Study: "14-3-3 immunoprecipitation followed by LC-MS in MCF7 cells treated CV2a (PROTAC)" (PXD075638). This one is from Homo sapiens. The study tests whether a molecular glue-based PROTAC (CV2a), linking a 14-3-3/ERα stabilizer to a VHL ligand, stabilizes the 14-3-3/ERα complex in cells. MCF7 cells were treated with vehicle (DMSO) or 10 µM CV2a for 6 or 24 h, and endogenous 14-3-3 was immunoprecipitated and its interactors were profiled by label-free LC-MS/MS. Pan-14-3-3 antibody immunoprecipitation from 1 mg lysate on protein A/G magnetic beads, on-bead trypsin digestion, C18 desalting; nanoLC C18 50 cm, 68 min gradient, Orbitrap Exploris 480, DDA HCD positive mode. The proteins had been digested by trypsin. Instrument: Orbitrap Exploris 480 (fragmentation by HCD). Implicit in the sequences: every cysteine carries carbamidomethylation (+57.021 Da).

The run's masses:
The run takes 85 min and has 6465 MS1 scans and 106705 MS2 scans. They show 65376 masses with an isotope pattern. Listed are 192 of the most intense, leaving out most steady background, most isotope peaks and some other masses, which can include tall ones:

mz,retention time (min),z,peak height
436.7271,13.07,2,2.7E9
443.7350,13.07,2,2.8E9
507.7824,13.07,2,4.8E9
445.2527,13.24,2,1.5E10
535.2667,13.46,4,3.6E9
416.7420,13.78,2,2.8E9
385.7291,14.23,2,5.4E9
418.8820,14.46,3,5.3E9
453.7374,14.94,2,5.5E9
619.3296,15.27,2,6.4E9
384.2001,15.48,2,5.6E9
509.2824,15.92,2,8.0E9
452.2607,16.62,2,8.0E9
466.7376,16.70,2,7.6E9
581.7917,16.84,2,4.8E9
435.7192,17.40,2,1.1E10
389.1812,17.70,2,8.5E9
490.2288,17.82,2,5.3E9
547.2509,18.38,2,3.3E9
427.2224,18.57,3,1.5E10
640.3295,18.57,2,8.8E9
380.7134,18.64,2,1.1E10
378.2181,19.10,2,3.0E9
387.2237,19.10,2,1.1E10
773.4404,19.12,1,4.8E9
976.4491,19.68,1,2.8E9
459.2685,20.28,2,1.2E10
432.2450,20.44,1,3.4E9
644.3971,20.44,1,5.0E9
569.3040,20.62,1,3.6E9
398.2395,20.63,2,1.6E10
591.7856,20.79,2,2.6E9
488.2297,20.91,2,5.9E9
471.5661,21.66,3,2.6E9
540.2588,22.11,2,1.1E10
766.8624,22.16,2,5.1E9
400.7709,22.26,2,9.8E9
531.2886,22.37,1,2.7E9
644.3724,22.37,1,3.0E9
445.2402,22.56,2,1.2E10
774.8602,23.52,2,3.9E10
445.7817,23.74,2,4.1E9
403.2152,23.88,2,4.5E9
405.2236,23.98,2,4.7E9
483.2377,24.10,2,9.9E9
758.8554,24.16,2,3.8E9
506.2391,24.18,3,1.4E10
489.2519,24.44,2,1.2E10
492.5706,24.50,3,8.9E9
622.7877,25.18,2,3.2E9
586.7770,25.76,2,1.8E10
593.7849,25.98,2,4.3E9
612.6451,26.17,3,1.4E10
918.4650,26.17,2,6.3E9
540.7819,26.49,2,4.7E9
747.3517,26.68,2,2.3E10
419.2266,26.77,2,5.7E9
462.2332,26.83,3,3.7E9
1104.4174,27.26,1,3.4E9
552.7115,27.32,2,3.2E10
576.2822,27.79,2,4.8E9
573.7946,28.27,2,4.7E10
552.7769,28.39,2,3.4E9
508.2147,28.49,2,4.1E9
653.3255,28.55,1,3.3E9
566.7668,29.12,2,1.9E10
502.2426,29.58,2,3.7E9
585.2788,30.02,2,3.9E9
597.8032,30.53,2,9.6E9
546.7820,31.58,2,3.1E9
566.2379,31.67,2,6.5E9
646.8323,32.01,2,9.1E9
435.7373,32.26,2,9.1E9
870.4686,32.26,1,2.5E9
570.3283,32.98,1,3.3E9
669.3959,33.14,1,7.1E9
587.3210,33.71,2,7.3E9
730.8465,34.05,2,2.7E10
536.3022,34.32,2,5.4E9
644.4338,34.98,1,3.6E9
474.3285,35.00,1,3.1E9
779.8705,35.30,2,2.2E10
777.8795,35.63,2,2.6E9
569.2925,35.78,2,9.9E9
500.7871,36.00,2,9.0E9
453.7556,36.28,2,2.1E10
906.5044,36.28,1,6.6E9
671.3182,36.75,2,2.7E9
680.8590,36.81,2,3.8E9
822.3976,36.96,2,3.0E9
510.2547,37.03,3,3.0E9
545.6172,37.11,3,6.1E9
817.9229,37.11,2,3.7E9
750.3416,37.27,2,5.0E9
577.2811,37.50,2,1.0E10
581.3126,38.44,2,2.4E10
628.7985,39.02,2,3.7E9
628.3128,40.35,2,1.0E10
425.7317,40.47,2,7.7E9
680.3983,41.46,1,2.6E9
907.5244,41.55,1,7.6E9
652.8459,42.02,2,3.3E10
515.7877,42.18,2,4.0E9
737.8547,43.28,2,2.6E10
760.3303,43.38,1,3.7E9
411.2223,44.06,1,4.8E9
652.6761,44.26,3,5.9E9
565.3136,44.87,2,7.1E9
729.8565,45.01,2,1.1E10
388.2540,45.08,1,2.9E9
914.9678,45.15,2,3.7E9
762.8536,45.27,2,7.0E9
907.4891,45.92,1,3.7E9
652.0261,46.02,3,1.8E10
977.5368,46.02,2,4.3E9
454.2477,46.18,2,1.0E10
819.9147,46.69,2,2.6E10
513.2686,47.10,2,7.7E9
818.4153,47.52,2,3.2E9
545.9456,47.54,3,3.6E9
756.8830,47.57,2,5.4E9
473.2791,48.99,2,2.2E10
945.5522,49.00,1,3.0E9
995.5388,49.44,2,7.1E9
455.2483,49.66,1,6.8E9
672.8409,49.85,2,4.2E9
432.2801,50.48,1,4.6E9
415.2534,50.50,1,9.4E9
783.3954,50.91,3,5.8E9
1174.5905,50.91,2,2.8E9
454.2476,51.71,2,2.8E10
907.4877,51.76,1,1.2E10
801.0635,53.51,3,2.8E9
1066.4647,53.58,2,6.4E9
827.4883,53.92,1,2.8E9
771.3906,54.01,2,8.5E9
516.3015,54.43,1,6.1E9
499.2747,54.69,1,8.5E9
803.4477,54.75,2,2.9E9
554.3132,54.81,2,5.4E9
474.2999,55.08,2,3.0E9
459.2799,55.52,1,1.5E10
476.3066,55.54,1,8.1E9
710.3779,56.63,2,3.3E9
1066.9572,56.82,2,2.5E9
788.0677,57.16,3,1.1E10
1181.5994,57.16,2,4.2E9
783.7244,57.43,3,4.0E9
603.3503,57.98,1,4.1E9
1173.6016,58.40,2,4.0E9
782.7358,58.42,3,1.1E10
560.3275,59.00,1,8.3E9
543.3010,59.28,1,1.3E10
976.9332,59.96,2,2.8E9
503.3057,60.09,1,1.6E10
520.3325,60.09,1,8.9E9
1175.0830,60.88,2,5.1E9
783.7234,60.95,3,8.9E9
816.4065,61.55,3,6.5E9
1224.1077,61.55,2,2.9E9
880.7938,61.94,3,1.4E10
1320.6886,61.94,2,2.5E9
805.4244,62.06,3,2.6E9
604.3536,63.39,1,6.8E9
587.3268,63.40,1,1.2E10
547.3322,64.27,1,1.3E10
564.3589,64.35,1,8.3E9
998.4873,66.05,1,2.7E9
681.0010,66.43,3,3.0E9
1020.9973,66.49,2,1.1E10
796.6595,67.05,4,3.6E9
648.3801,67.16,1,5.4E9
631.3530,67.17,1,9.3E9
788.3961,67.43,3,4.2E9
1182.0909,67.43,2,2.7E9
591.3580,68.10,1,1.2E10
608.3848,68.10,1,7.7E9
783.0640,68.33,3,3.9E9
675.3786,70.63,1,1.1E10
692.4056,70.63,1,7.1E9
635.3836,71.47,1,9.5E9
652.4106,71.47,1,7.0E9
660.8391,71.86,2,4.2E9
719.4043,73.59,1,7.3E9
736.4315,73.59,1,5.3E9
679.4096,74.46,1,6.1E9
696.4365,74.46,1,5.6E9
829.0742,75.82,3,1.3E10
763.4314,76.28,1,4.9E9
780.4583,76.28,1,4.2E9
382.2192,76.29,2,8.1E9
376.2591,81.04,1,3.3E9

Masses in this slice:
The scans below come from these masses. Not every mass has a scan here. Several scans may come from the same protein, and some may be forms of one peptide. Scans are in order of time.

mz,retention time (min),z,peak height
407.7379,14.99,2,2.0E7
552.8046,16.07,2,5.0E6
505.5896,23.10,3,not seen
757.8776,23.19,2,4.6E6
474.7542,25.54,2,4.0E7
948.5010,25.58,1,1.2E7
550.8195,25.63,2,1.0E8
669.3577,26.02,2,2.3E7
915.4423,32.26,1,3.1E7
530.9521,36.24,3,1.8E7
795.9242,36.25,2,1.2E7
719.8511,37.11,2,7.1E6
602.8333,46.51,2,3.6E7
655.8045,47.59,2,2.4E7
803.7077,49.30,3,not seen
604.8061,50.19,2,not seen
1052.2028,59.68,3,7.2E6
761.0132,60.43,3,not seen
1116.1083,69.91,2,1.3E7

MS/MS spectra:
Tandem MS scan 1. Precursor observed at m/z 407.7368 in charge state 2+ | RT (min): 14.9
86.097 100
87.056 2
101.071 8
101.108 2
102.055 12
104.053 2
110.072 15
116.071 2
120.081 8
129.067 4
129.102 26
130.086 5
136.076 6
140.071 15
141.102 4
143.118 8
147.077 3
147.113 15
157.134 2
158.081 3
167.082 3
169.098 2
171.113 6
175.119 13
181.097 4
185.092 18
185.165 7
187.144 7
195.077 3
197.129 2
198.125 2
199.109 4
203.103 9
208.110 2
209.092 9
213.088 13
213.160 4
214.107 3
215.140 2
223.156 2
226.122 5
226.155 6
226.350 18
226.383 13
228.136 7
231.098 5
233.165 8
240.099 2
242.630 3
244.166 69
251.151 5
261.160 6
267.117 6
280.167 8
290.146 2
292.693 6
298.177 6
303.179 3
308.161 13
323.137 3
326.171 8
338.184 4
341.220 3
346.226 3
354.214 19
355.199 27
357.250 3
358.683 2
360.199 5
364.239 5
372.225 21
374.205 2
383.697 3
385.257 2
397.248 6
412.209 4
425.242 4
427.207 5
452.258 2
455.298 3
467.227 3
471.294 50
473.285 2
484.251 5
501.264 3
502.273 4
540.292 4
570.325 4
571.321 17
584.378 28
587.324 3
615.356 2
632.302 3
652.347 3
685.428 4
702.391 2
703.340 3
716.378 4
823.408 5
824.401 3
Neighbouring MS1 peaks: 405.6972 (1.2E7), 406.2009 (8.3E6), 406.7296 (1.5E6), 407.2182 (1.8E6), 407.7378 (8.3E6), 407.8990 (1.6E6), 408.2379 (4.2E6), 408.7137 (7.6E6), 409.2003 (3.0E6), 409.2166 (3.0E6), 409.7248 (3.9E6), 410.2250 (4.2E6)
Labelled peaks: imm. L/I (86.097), imm. Q (101.071), imm. K (101.108), a(1) (102.055), y(1)-H2O (129.102), y(1)-NH3 (130.086), y(1) (147.113), IV-CO internal (185.165), TI-CO internal (187.144), TI-H2O internal (197.129), a(2) (203.103), b(2)-H2O (213.088), IV internal (213.160), TI internal (215.140), y(2)-H2O (226.155), VQ internal (228.136), b(2) (231.098), y(2) (244.166), y(5)²⁺ (292.693), b(3)-H2O (326.171), IVQ internal (341.220), y(3)-H2O (354.214), y(3)-NH3 (355.199), y(3) (372.225), b(4)-H2O (425.242), y(4) (471.294), y(5) (584.378), y(6) (685.428)
Best candidate: ETIVQPK (high)
Further peaks fit a co-eluting peptide: KGLVGPELHDR, 3+, precursor 407.56. Ions: y(1) (175.119), y(2) (290.146), y(3) (427.207), b(5) (455.298), y(4) (540.292), y(7) (823.408)

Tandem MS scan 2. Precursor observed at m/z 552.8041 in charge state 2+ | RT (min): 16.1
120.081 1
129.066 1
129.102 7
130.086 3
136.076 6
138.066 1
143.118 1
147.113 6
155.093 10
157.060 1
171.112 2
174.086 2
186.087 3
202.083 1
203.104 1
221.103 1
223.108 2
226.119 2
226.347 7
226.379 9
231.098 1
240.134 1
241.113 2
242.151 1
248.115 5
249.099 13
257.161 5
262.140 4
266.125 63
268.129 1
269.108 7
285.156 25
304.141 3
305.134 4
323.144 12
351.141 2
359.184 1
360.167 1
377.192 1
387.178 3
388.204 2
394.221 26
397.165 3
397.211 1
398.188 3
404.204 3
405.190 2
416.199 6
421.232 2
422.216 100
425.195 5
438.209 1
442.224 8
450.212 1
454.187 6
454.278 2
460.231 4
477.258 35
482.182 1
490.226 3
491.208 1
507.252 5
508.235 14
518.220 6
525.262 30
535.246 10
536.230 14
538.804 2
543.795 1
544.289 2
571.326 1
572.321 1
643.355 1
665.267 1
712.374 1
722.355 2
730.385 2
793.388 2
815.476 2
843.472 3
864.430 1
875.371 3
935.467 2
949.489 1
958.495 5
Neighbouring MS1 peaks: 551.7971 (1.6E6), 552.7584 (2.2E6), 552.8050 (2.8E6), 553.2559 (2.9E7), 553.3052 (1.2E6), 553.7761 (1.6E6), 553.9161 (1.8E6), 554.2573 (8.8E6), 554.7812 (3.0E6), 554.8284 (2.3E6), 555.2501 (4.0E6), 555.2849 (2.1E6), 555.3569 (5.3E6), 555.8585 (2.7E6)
Labelled peaks: y(1)-H2O (129.102), y(1)-NH3 (130.086), y(1) (147.113), y(2) (262.140), precursor-H2O²⁺ (543.795), precursor-NH3²⁺ (544.289), b(5) (572.321), b(6) (643.355), b(7)-H2O (712.374), b(7) (730.385), a(8) (815.476), b(8) (843.472), b(9) (958.495)
Best candidate: RNSLTASLDK (fairly high)

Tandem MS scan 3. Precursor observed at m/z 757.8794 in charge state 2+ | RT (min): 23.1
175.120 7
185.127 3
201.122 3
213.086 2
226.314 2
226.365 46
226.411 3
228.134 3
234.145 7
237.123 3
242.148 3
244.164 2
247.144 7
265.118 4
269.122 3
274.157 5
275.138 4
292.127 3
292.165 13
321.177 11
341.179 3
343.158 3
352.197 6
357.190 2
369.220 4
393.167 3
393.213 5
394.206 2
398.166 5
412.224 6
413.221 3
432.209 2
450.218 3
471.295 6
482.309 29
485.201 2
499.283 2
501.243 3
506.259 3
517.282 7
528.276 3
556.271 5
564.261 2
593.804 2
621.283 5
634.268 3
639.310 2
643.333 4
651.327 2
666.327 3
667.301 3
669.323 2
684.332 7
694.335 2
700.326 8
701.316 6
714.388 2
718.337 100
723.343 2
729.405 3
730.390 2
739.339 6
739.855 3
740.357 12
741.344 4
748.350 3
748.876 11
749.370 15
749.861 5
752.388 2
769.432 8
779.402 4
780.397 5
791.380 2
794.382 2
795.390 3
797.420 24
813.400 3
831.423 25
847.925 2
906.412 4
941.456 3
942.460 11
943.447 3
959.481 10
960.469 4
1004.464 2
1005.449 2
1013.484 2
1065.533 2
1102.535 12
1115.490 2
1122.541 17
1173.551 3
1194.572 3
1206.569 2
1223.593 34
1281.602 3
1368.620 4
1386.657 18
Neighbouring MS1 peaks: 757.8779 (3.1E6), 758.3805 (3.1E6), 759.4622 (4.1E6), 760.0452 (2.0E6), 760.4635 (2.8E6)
Labelled peaks: y(2) (234.145), YT-CO internal (237.123), QL internal (242.148), YT internal (265.118), PGN internal (269.122), b(2)-H2O (274.157), b(2)-NH3 (275.138), YQ internal (292.127), b(2) (292.165), y(3) (321.177), b(3) (393.213), PGNE internal (398.166), y(4)-H2O (432.209), y(4) (450.218), PGNES internal (485.201), TYQL internal (506.259), b(4) (556.271), y(5) (564.261), y(6) (621.283), b(5)-H2O (666.327), b(5)-NH3 (667.301), b(5) (684.332), y(7)-H2O (700.326), y(7)-NH3 (701.316), y(7) (718.337), precursor-H2O²⁺ (748.876), precursor-NH3²⁺ (749.370), b(6)-H2O (779.402), b(6)-NH3 (780.397), b(6) (797.420), y(8)-H2O (813.400), y(8) (831.423), y(9)-H2O (941.456), y(9)-NH3 (942.460), y(9) (959.481), b(9) (1065.533), y(10) (1122.541), b(10) (1194.572), y(11)-NH3 (1206.569), y(11) (1223.593), b(11) (1281.602), b(12) (1368.620), y(12) (1386.657)
Best candidate: KYTYQLPGNESSK (high)

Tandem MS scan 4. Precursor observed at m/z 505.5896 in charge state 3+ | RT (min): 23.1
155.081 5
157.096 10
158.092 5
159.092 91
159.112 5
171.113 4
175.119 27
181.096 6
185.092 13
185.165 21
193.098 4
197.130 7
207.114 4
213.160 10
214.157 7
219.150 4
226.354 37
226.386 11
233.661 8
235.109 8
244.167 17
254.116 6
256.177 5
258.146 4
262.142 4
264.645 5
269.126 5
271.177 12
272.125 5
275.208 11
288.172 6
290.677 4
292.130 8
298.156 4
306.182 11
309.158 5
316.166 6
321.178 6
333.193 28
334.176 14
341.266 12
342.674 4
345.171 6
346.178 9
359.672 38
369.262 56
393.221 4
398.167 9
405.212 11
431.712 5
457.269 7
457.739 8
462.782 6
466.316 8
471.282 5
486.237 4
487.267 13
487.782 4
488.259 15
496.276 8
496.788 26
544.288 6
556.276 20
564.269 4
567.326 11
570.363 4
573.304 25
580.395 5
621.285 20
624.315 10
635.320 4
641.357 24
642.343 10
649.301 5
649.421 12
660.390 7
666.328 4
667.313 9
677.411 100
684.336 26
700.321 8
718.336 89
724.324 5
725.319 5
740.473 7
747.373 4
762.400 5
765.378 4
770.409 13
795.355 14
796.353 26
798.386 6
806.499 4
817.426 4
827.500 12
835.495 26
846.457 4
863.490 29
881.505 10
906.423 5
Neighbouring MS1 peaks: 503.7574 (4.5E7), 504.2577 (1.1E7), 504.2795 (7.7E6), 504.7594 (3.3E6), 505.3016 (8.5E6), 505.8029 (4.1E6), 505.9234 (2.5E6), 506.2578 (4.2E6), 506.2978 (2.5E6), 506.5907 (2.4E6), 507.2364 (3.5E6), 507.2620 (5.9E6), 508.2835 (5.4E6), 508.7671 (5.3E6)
The same neutral mass as scan 3, at another charge and at about the same time. The peaks in common include scan 3's b(4), b(5), y(3), y(5), y(6) and y(7).
Labelled peaks: y(3) (321.178), b(5)²⁺ (342.674), y(7)²⁺ (359.672), b(4) (556.276), y(5) (564.269), y(6) (621.285), b(5)-H2O (666.328), b(5)-NH3 (667.313), b(5) (684.336), y(7)-H2O (700.321), y(7) (718.336)
Best candidate: KYTYQLPGNESSK (high)
Further peaks fit a co-eluting peptide: RVLPPNWK, 2+, precursor 505.30. Ions: b(2) (256.177), y(2) (333.193), b(3) (369.262), b(4) (466.316), y(4) (544.288), b(6) (677.411), b(7) (863.490)

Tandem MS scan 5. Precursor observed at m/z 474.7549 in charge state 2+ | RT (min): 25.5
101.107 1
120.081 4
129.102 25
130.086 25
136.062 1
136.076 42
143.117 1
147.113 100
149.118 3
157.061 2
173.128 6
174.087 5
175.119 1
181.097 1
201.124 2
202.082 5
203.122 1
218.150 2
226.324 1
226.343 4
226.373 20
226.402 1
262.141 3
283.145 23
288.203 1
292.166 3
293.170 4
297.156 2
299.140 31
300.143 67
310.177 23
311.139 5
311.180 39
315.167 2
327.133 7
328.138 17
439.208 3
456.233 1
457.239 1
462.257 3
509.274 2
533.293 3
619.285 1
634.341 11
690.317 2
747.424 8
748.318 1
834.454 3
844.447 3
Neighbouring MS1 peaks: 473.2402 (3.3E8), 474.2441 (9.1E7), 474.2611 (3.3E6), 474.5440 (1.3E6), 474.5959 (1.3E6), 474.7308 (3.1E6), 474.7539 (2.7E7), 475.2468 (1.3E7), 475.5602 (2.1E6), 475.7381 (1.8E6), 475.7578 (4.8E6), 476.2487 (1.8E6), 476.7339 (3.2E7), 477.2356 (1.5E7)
Labelled peaks: imm. K (101.107), y(1)-H2O (129.102), y(1)-NH3 (130.086), y(1) (147.113), a(2) (174.087), b(2) (202.082), y(2) (262.141), b(3)-H2O (297.156), b(3) (315.167), y(4) (462.257), y(5) (533.293), y(6) (634.341), y(7) (747.424), y(8) (834.454)
Best candidate: NSLTASLDK (high)

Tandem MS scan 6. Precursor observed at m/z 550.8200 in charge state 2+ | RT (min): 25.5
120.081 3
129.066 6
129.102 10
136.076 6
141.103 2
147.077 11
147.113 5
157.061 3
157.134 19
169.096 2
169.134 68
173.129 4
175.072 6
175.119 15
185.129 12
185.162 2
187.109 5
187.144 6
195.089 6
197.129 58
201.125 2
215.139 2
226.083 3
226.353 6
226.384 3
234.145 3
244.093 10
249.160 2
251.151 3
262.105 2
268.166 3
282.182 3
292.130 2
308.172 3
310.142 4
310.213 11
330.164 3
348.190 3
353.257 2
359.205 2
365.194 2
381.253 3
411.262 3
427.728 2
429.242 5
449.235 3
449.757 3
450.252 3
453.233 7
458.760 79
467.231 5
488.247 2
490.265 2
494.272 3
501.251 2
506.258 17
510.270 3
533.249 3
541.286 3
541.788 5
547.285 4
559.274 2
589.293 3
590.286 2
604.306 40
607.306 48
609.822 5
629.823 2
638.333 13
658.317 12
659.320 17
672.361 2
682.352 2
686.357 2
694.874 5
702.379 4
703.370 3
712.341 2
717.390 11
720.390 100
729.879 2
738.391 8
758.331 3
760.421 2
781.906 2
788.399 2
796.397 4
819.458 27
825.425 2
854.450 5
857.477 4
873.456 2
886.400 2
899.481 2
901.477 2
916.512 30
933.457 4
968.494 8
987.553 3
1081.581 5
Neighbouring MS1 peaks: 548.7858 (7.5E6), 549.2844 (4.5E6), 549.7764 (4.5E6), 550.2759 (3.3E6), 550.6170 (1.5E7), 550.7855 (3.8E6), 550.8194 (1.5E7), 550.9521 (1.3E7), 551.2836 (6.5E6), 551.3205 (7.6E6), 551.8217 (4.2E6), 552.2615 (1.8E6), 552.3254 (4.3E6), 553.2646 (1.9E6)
Labelled peaks: y(1)-H2O (129.102), AP-CO internal (141.103), y(1) (147.113), a(2) (157.134), AP internal (169.096), PV-CO internal (169.134), b(2) (185.129), IT-CO internal (187.144), PV internal (197.129), IT internal (215.139), y(2) (234.145), APV internal (268.166), b(3) (282.182), PVI internal (310.213), y(3) (348.190), a(4) (353.257), b(4) (381.253), PVIT internal (411.262), y(4) (449.235), y(9)-H2O²⁺ (449.757), y(9)²⁺ (458.760), y(5)-H2O (488.247), y(5) (506.258), y(6)-H2O (589.293), y(6)-NH3 (590.286), y(6) (607.306), y(7)-H2O (702.379), y(7)-NH3 (703.370), y(7) (720.390), y(8) (819.458), y(9)-NH3 (899.481), y(9) (916.512), y(10) (987.553)
Best candidate: LAPVITGTNSK (high)

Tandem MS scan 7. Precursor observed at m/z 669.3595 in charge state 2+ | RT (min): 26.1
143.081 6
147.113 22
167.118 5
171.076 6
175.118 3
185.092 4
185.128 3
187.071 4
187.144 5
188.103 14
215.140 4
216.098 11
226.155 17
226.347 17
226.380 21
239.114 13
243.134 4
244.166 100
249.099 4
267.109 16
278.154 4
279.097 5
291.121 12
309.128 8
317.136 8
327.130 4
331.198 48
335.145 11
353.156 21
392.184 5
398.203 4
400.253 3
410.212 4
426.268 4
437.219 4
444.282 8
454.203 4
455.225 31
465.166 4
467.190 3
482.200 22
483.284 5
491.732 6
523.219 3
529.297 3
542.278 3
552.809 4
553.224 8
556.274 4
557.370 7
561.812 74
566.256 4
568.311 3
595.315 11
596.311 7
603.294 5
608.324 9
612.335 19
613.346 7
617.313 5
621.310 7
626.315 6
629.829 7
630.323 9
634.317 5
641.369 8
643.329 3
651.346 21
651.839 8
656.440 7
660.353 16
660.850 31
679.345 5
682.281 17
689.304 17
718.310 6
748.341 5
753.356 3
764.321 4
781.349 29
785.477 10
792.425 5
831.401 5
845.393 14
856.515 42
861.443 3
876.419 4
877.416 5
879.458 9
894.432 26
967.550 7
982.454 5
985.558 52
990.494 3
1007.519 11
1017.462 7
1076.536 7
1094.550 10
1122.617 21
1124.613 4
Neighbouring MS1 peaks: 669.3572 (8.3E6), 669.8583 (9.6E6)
Labelled peaks: y(1) (147.113), SP internal (185.092), a(2) (188.103), b(2) (216.098), y(2)-H2O (226.155), TH internal (239.114), y(2) (244.166), HE-H2O internal (249.099), HE internal (267.109), y(3) (331.198), b(3)-H2O (335.145), b(3) (353.156), y(4)-H2O (426.268), y(4) (444.282), a(4) (454.203), HEAE internal (467.190), b(4) (482.200), y(10)-H2O²⁺ (552.809), y(5) (557.370), y(10)²⁺ (561.812), y(11)²⁺ (612.335), y(6) (656.440), precursor-H2O²⁺ (660.353), precursor-NH3²⁺ (660.850), b(6) (682.281), a(7) (753.356), b(7)-NH3 (764.321), b(7) (781.349), y(7) (785.477), y(8) (856.515), b(8)-H2O (876.419), b(8) (894.432), y(9)-H2O (967.550), y(9) (985.558), b(9)-NH3 (990.494), b(9) (1007.519), b(10)-H2O (1076.536), b(10) (1094.550), y(10) (1122.617)
Best candidate: NTHEAEVLLSPK (high)

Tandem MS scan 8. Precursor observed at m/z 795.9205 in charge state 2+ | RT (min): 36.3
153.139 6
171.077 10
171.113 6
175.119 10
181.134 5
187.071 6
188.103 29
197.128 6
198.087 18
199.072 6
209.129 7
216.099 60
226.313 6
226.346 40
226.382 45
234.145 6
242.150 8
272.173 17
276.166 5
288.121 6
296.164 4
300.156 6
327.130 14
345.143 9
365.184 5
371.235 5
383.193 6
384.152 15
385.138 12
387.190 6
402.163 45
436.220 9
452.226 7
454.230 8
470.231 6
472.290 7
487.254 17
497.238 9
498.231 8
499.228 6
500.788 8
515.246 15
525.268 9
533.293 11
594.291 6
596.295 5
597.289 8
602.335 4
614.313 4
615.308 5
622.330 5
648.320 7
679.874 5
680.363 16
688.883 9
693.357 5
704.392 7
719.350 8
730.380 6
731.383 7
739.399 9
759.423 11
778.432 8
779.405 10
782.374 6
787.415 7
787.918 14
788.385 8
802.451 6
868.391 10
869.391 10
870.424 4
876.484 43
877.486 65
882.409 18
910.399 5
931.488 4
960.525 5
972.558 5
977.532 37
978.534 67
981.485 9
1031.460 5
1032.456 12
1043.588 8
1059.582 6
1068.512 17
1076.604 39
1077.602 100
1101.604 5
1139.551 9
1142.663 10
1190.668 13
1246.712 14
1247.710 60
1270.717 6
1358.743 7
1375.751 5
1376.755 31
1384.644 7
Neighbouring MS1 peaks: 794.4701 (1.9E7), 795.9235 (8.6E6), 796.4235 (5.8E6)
Labelled peaks: a(2) (188.103), b(2)-H2O (198.087), b(2)-NH3 (199.072), b(2) (216.099), TEG internal (288.121), EGI internal (300.156), b(3)-H2O (327.130), b(3) (345.143), b(4)-H2O (384.152), b(4)-NH3 (385.138), y(3)-H2O (387.190), b(4) (402.163), PVFK internal (472.290), a(5) (487.254), b(5)-H2O (497.238), b(5) (515.246), y(4) (533.293), b(6)-NH3 (597.289), b(6) (614.313), y(5) (680.363), PVFKEE internal (730.380), precursor-NH3²⁺ (787.415), precursor-NH3²⁺ M+1 (787.918), y(7) (876.484), y(8) (977.532), y(9)-NH3 (1059.582), y(9) (1076.604), y(11) (1246.712), y(12) (1375.751)
Best candidate: NTEGIVTPVFKEEK (high)

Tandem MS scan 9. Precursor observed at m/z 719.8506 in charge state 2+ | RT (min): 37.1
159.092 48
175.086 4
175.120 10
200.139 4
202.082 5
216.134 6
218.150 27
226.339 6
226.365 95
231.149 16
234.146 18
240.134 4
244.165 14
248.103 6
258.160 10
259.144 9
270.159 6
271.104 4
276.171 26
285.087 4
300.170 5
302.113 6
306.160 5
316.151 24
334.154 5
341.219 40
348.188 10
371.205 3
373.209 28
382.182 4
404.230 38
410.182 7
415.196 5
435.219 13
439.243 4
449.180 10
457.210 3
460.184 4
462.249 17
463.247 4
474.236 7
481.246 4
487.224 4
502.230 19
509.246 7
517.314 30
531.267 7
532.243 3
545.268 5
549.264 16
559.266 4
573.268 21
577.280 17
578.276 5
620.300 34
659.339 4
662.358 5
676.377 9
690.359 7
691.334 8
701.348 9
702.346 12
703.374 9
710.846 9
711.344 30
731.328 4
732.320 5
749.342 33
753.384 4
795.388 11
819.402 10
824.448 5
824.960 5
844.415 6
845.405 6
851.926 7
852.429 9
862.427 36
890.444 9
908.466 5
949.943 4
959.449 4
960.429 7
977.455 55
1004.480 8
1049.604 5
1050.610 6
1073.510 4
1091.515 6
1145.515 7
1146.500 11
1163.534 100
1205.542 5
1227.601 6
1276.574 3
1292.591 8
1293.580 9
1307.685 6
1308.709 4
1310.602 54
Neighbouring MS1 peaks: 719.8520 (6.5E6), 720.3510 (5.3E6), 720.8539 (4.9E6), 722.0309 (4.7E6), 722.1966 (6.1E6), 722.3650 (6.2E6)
Labelled peaks: imm. W (159.092), NS internal (202.082), y(2)-H2O (216.134), y(2) (234.146), b(2)-H2O (258.160), b(2)-NH3 (259.144), b(2) (276.171), WD internal (302.113), FW-CO internal (306.160), FW internal (334.154), y(3) (348.188), WDL internal (415.196), y(4) (435.219), FWD internal (449.180), b(3) (462.249), y(5) (549.264), b(4)-H2O (559.266), y(10)-H2O²⁺ (573.268), b(4) (577.280), y(6) (620.300), b(5) (690.359), precursor-H2O²⁺ (710.846), precursor-NH3²⁺ (711.344), y(7)-H2O (731.328), y(7)-NH3 (732.320), y(7) (749.342), b(6) (819.402), y(8)-H2O (844.415), y(8)-NH3 (845.405), y(8) (862.427), b(7) (890.444), y(9)-H2O (959.449), y(9)-NH3 (960.429), y(9) (977.455), b(8) (1004.480), b(9)-H2O (1073.510), b(9) (1091.515), y(10)-H2O (1145.515), y(10)-NH3 (1146.500), y(10) (1163.534), b(11) (1292.591), y(11)-NH3 (1293.580), y(11) (1310.602)
Best candidate: KFWDLEANSNSK (high)

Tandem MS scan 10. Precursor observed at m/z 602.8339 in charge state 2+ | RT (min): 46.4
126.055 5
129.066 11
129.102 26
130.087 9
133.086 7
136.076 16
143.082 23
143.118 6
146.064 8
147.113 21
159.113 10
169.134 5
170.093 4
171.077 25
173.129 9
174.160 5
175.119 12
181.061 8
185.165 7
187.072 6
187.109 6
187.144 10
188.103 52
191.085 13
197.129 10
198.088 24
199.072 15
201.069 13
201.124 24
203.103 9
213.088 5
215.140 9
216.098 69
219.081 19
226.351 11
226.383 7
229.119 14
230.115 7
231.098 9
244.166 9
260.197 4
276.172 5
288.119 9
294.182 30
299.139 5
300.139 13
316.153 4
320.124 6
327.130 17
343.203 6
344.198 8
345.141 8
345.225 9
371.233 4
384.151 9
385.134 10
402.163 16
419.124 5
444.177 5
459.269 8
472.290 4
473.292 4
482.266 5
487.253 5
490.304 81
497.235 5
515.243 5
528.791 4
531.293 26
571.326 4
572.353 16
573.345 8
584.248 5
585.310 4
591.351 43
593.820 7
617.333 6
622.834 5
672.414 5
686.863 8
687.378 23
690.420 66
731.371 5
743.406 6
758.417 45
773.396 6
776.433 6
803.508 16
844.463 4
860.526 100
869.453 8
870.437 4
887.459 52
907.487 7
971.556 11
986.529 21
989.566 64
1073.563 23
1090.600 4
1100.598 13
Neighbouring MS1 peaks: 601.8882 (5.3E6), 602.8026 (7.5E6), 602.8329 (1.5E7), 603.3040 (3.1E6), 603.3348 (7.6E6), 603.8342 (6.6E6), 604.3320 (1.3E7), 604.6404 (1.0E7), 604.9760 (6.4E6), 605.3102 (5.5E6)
Relative to scan 8, this peptide measures about 386.17 Da lighter. Shared peaks include that scan's b(2), b(3), b(4) and b(5). Moved by the same mass: that scan's y(5) to 294.182 (y(2) here), y(7) to 490.304 (y(4) here), y(8) to 591.351 (y(5) here), y(9) to 690.420 (y(6) here), y(11) to 860.526 (y(8) here).
Labelled peaks: y(1)-H2O (129.102), y(1)-NH3 (130.087), y(1) (147.113), PV-CO internal (169.134), VT-CO internal (173.129), EG internal (187.072), a(2) (188.103), PV internal (197.129), b(2)-H2O (198.088), b(2)-NH3 (199.072), VT internal (201.124), TE-CO internal (203.103), TE-H2O internal (213.088), b(2) (216.098), TE internal (231.098), y(2)-H2O (276.172), TEG internal (288.119), y(2) (294.182), b(3)-H2O (327.130), PVF internal (344.198), b(3) (345.141), GIVT internal (371.233), b(4)-H2O (384.151), b(4)-NH3 (385.134), b(4) (402.163), y(4)-H2O (472.290), a(5) (487.253), y(4) (490.304), b(5)-H2O (497.235), b(5) (515.243), y(5)-H2O (573.345), y(5) (591.351), y(6)-H2O (672.414), y(6) (690.420), y(7) (803.508), y(8) (860.526), y(9)-H2O (971.556), y(9) (989.566)
Best candidate: NTEGIVTPVFK (high)
Further peaks fit a co-eluting peptide: MSVEADINGLR, 2+, precursor 602.80. Ions: y(1) (175.119), b(2) (219.081), y(3) (345.225), y(4) (459.269), y(5) (572.353), y(6) (687.378), y(7) (758.417), y(8) (887.459), y(9) (986.529), y(10) (1073.563)

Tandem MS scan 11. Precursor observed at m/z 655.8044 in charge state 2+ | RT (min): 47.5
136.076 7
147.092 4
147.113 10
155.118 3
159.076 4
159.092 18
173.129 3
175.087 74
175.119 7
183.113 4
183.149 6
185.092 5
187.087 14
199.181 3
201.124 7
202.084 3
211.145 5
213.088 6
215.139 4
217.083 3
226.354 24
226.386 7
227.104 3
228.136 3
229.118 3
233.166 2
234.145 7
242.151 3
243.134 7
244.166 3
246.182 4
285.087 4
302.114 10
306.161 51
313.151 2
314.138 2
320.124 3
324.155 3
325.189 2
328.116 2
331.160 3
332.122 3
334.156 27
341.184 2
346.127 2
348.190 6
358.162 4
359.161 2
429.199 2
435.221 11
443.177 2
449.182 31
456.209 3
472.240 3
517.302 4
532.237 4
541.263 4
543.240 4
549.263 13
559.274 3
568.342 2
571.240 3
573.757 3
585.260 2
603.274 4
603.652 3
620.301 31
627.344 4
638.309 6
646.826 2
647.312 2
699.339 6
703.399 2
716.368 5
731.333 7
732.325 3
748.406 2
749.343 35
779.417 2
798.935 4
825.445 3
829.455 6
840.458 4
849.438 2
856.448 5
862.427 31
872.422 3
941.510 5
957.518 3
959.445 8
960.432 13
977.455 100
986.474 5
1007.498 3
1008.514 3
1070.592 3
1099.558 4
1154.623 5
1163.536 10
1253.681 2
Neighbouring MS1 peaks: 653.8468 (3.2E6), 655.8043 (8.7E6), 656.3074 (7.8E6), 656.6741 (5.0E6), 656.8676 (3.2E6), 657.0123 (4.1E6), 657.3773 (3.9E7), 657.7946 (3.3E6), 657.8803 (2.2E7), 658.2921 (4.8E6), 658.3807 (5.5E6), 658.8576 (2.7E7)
Against scan 9, the neutral mass is about 128.09 Da lighter. The peaks in common include scan 9's y(3), y(4), y(5), y(6), y(7), y(8), y(9) and y(10). Moved by the same mass: scan 9's b(3) to 334.156 (b(2) here), b(4) to 449.182 (b(3) here).
Labelled peaks: y(1) (147.113), imm. W (159.092), DL-CO internal (201.124), NS internal (202.084), LE-CO internal (215.139), DL internal (229.118), y(2) (234.145), LE internal (243.134), WD internal (302.114), a(2) (306.161), y(3)-NH3 (331.160), b(2) (334.156), y(3) (348.190), DLE internal (358.162), DLEA internal (429.199), y(4) (435.221), b(3) (449.182), y(5)-NH3 (532.237), y(5) (549.263), y(10)-NH3²⁺ (573.757), y(6)-NH3 (603.274), y(6) (620.301), y(7)-H2O (731.333), y(7) (749.343), y(8) (862.427), y(9)-H2O (959.445), y(9)-NH3 (960.432), y(9) (977.455), y(10) (1163.536)
Best candidate: FWDLEANSNSK (high)

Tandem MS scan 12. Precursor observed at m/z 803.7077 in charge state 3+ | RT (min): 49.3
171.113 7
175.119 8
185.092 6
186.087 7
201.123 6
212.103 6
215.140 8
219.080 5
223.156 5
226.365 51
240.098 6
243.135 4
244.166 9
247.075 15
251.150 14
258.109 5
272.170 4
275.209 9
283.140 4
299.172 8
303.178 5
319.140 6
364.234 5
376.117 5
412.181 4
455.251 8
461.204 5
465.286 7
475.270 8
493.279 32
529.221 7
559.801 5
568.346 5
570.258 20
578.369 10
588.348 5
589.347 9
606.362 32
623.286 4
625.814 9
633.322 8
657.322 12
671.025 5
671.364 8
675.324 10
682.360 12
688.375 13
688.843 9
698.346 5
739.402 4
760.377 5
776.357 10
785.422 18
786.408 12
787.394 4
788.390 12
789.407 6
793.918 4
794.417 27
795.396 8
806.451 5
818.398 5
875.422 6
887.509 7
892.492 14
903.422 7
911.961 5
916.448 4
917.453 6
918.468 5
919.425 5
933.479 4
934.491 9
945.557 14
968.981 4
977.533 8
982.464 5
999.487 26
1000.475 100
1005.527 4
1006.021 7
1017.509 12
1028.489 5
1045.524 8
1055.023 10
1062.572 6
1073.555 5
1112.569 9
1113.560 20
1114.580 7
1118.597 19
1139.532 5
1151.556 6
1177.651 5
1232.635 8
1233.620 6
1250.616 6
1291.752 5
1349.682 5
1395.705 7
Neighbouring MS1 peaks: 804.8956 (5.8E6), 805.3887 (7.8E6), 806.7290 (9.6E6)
Labelled peaks: a(2) (219.080), b(2) (247.075), b(3) (376.117), y(9)²⁺ (559.801), y(6) (806.451), y(15)²⁺ (911.961), y(16)²⁺ (968.981), y(17)²⁺ (1017.509), y(9) (1118.597), y(19)²⁺ (1139.532), y(10) (1232.635), y(11) (1395.705)
Best candidate: MDEPNAEQVYNPSQFENLRK (fairly high)

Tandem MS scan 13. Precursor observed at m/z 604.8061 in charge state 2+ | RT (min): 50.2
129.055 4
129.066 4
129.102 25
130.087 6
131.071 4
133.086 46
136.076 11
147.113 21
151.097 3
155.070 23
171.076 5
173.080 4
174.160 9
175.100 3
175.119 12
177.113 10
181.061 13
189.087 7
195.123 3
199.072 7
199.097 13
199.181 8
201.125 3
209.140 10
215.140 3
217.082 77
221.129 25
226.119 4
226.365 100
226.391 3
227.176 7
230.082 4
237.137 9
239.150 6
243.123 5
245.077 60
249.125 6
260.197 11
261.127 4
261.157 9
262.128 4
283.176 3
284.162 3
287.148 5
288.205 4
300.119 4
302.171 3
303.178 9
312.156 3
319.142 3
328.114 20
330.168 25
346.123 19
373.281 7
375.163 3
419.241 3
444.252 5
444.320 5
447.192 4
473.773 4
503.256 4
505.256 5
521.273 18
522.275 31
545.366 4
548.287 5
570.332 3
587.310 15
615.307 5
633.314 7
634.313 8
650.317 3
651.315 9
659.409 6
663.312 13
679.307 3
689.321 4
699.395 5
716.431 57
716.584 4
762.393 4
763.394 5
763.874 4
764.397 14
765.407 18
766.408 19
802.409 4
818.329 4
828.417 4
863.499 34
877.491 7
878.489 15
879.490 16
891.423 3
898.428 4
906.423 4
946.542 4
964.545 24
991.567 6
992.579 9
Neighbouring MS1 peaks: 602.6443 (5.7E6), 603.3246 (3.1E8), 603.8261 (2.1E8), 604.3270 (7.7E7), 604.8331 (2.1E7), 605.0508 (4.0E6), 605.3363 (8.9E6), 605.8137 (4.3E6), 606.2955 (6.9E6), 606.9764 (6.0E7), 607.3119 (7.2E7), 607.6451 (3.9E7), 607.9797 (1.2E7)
Labelled peaks: y(1)-H2O (129.102), y(1)-NH3 (130.087), y(1) (147.113), a(2) (217.082), b(2) (245.077), y(2) (260.197), FGN internal (319.142), b(3)-H2O (328.114), b(3) (346.123), y(3) (373.281), y(4) (444.320), y(9)-H2O²⁺ (473.773), y(5) (545.366), y(6) (659.409), y(7) (716.431), b(8)-H2O (818.329), y(8) (863.499), y(9)-H2O (946.542), y(9) (964.545)
Best candidate: DETFGNTALLK (fairly high)

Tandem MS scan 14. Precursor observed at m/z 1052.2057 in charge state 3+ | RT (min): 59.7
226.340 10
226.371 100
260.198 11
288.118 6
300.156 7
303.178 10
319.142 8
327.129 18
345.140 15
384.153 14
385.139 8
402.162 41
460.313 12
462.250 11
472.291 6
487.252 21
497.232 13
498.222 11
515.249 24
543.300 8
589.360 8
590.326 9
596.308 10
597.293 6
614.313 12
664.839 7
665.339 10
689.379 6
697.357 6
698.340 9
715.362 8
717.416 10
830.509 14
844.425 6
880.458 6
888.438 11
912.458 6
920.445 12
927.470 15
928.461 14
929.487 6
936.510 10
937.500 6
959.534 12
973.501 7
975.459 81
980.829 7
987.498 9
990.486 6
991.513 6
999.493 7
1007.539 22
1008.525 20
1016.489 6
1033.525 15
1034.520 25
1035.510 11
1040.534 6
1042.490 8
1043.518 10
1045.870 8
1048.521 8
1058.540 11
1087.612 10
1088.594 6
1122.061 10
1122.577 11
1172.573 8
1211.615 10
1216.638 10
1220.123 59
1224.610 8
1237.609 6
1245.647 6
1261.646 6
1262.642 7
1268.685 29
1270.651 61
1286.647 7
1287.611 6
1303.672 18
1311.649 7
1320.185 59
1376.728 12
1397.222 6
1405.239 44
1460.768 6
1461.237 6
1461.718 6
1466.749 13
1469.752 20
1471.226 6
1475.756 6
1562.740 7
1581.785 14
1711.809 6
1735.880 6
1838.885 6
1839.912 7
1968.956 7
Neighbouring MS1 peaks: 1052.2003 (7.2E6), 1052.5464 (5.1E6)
Labelled peaks: y(2) (260.198), TEG internal (288.118), EGI internal (300.156), b(3)-H2O (327.129), b(3) (345.140), b(4)-H2O (384.153), b(4)-NH3 (385.139), b(4) (402.162), y(4) (460.313), PVFK internal (472.291), a(5) (487.252), b(5)-H2O (497.232), b(5)-NH3 (498.222), b(5) (515.249), y(5) (589.360), b(6)-H2O (596.308), b(6)-NH3 (597.293), b(6) (614.313), b(7)-H2O (697.357), b(7)-NH3 (698.340), b(7) (715.362), y(6) (717.416), y(7) (830.509), b(15)²⁺ (844.425), y(8) (959.534), y(16)-H2O²⁺ (975.459), b(10)-H2O (1040.534), precursor-H2O³⁺ (1045.870), y(17)²⁺ (1048.521), b(10) (1058.540), y(9) (1087.612), y(18)²⁺ (1122.061), y(20)-NH3²⁺ (1211.615), y(10) (1216.638), y(20)²⁺ (1220.123), y(21)-H2O²⁺ (1261.646), y(21)²⁺ (1270.651), y(11)-NH3 (1286.647), y(11) (1303.672), y(22)-NH3²⁺ (1311.649), y(22)²⁺ (1320.185), y(23)²⁺ (1376.728), y(24)²⁺ (1405.239), y(25)-H2O²⁺ (1460.768), y(25)-NH3²⁺ (1461.237), y(12) (1466.749), y(25)²⁺ (1469.752), y(13) (1581.785), y(15) (1838.885)
Best candidate: NTEGIVTPVFKEEKDYSEQEIQESIIK via the M+1 peak (high)

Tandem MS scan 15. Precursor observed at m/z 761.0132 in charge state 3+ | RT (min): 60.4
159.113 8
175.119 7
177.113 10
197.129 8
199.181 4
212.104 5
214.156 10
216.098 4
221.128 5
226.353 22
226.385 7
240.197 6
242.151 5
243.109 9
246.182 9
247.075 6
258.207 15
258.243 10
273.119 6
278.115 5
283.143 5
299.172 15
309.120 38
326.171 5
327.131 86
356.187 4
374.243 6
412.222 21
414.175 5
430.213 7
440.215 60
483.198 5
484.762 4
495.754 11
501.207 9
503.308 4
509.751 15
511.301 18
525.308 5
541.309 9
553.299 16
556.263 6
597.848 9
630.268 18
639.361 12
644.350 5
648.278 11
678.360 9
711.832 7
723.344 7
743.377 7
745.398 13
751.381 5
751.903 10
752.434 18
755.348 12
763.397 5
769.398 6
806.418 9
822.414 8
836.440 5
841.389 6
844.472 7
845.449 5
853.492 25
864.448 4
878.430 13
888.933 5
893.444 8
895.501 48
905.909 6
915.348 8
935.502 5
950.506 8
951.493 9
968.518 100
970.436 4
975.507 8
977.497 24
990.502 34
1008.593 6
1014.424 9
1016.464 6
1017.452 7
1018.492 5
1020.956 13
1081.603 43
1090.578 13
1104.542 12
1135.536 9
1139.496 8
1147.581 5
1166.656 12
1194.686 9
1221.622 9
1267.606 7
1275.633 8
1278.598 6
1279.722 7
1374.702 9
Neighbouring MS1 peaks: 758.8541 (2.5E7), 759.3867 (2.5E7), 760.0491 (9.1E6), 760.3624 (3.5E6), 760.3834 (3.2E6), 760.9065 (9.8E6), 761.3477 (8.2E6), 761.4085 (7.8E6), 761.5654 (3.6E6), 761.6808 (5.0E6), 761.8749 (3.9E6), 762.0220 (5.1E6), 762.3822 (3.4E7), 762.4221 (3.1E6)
Compared with scan 12, the neutral mass is about 128.08 Da lighter. The peaks in common include scan 12's b(2). Shifted by that mass, divided by the ion's charge: scan 12's y(6) to 678.360 (y(5) here), y(9) to 990.502 (y(8) here), y(9)²⁺ to 495.754 (y(8)²⁺ here), y(10) to 1104.542 (y(9) here), y(11) to 1267.606 (y(10) here).
Labelled peaks: y(1) (175.119), b(2) (247.075), y(8)²⁺ (495.754), y(5) (678.360), precursor-NH3³⁺ (755.348), y(6) (806.418), y(7) (893.444), b(8) (915.348), y(8) (990.502), b(9) (1014.424), y(9) (1104.542), y(10) (1267.606)
Best candidate: MDEPNAEQVYNPSQFENLR (fairly high)

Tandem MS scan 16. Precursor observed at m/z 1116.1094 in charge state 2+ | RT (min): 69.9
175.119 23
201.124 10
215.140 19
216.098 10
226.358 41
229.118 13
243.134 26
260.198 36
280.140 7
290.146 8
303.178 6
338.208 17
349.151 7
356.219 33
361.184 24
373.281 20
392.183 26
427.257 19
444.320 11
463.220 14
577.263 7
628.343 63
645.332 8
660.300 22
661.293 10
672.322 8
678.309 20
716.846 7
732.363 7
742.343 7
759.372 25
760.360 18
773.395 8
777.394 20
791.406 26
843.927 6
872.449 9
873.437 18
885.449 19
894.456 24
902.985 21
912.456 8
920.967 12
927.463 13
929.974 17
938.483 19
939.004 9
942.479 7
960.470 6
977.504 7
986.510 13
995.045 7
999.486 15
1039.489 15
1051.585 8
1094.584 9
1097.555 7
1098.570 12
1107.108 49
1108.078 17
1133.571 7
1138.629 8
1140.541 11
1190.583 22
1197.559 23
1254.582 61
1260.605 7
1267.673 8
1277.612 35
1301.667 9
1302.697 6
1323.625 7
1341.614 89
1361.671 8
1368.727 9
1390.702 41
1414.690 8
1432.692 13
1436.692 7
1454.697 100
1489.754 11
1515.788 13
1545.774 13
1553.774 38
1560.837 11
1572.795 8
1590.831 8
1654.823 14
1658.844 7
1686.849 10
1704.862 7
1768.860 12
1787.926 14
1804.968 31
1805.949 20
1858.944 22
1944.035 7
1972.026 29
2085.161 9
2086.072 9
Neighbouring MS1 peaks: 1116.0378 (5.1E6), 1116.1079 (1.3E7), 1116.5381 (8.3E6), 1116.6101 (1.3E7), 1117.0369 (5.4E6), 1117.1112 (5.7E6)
Relative to scan 13, this peptide measures about 1022.61 Da heavier. The peaks in common include scan 13's y(2), y(3) and y(4). Moved by the same mass: scan 13's b(2) to 1267.673 (b(11) here), b(3) to 1368.727 (b(12) here).
Labelled peaks: a(2) (215.140), b(2) (243.134), y(2) (260.198), b(3)-H2O (338.208), b(3) (356.219), y(3) (373.281), b(4) (427.257), y(4) (444.320), b(15)²⁺ (843.927), b(16)-H2O²⁺ (885.449), b(16)²⁺ (894.456), y(16)²⁺ (902.985), b(17)-H2O²⁺ (920.967), b(17)²⁺ (929.974), b(18)-H2O²⁺ (977.504), b(18)²⁺ (986.510), y(18)²⁺ (995.045), y(19)²⁺ (1051.585), precursor-H2O²⁺ (1107.108), b(10) (1138.629), b(11) (1267.673), b(12) (1368.727), b(13) (1515.788), y(14) (1560.837), b(14) (1572.795), b(15) (1686.849), y(16) (1804.968), b(17) (1858.944), a(18) (1944.035), b(18) (1972.026), y(19)-NH3 (2085.161)
Best candidate: EILAPFPVRDETFGNTALLK (high)
Further peaks fit a co-eluting peptide: DLYANTVLSGGTTM(ox)YPGIADR, 2+, precursor 1116.04. Ions: y(1) (175.119), b(2) (229.118), y(2) (290.146), y(3) (361.184), b(3) (392.183), b(4) (463.220), b(5) (577.263), y(6) (628.343), b(6) (678.309), y(7) (791.406), y(9) (1039.489), y(10) (1140.541), y(11) (1197.559), y(12) (1254.582), y(13) (1341.614), y(14) (1454.697), y(15) (1553.774), y(16) (1654.823), y(17) (1768.860)

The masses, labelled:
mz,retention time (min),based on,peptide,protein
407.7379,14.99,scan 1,ETIVQPK,SYTL2 (or a close relative)
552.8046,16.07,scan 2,RNSLTASLDK,SYTL2
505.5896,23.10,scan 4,KYTYQLPGNESSK,SYTL2
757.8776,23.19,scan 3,KYTYQLPGNESSK,SYTL2
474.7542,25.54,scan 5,NSLTASLDK,SYTL2
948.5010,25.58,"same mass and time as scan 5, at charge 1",NSLTASLDK,SYTL2
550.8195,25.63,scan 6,LAPVITGTNSK,SYTL2
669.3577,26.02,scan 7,NTHEAEVLLSPK,SYTL2
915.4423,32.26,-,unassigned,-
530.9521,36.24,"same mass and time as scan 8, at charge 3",NTEGIVTPVFKEEK,SYTL2
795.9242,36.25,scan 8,NTEGIVTPVFKEEK,SYTL2
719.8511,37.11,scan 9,KFWDLEANSNSK,SYTL2
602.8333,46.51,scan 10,NTEGIVTPVFK,SYTL2
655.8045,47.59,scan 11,FWDLEANSNSK,SYTL2
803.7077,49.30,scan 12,MDEPNAEQVYNPSQFENLRK,SYTL2
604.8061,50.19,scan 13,DETFGNTALLK,SYTL2
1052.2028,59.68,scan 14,NTEGIVTPVFKEEKDYSEQEIQESIIK via the M+1 peak,SYTL2
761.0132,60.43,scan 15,MDEPNAEQVYNPSQFENLR,SYTL2
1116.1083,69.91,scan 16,EILAPFPVRDETFGNTALLK,SYTL2

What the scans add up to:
- Scans 1, 2, 3, 4, 5, 6, 7, 8, 9, 10, 11, 12, 13, 14, 15 and 16: 15 peptides of Isoform 5 of Synaptotagmin-like protein 2 (SYTL2, Q9HCH5-7). These scans cover residues 1-31, 65-76, 109-121, 127-153, 239-248, 265-275, 298-317 and 518-524 of its 1256 residues. 1 of the peptides could also come from a close relative.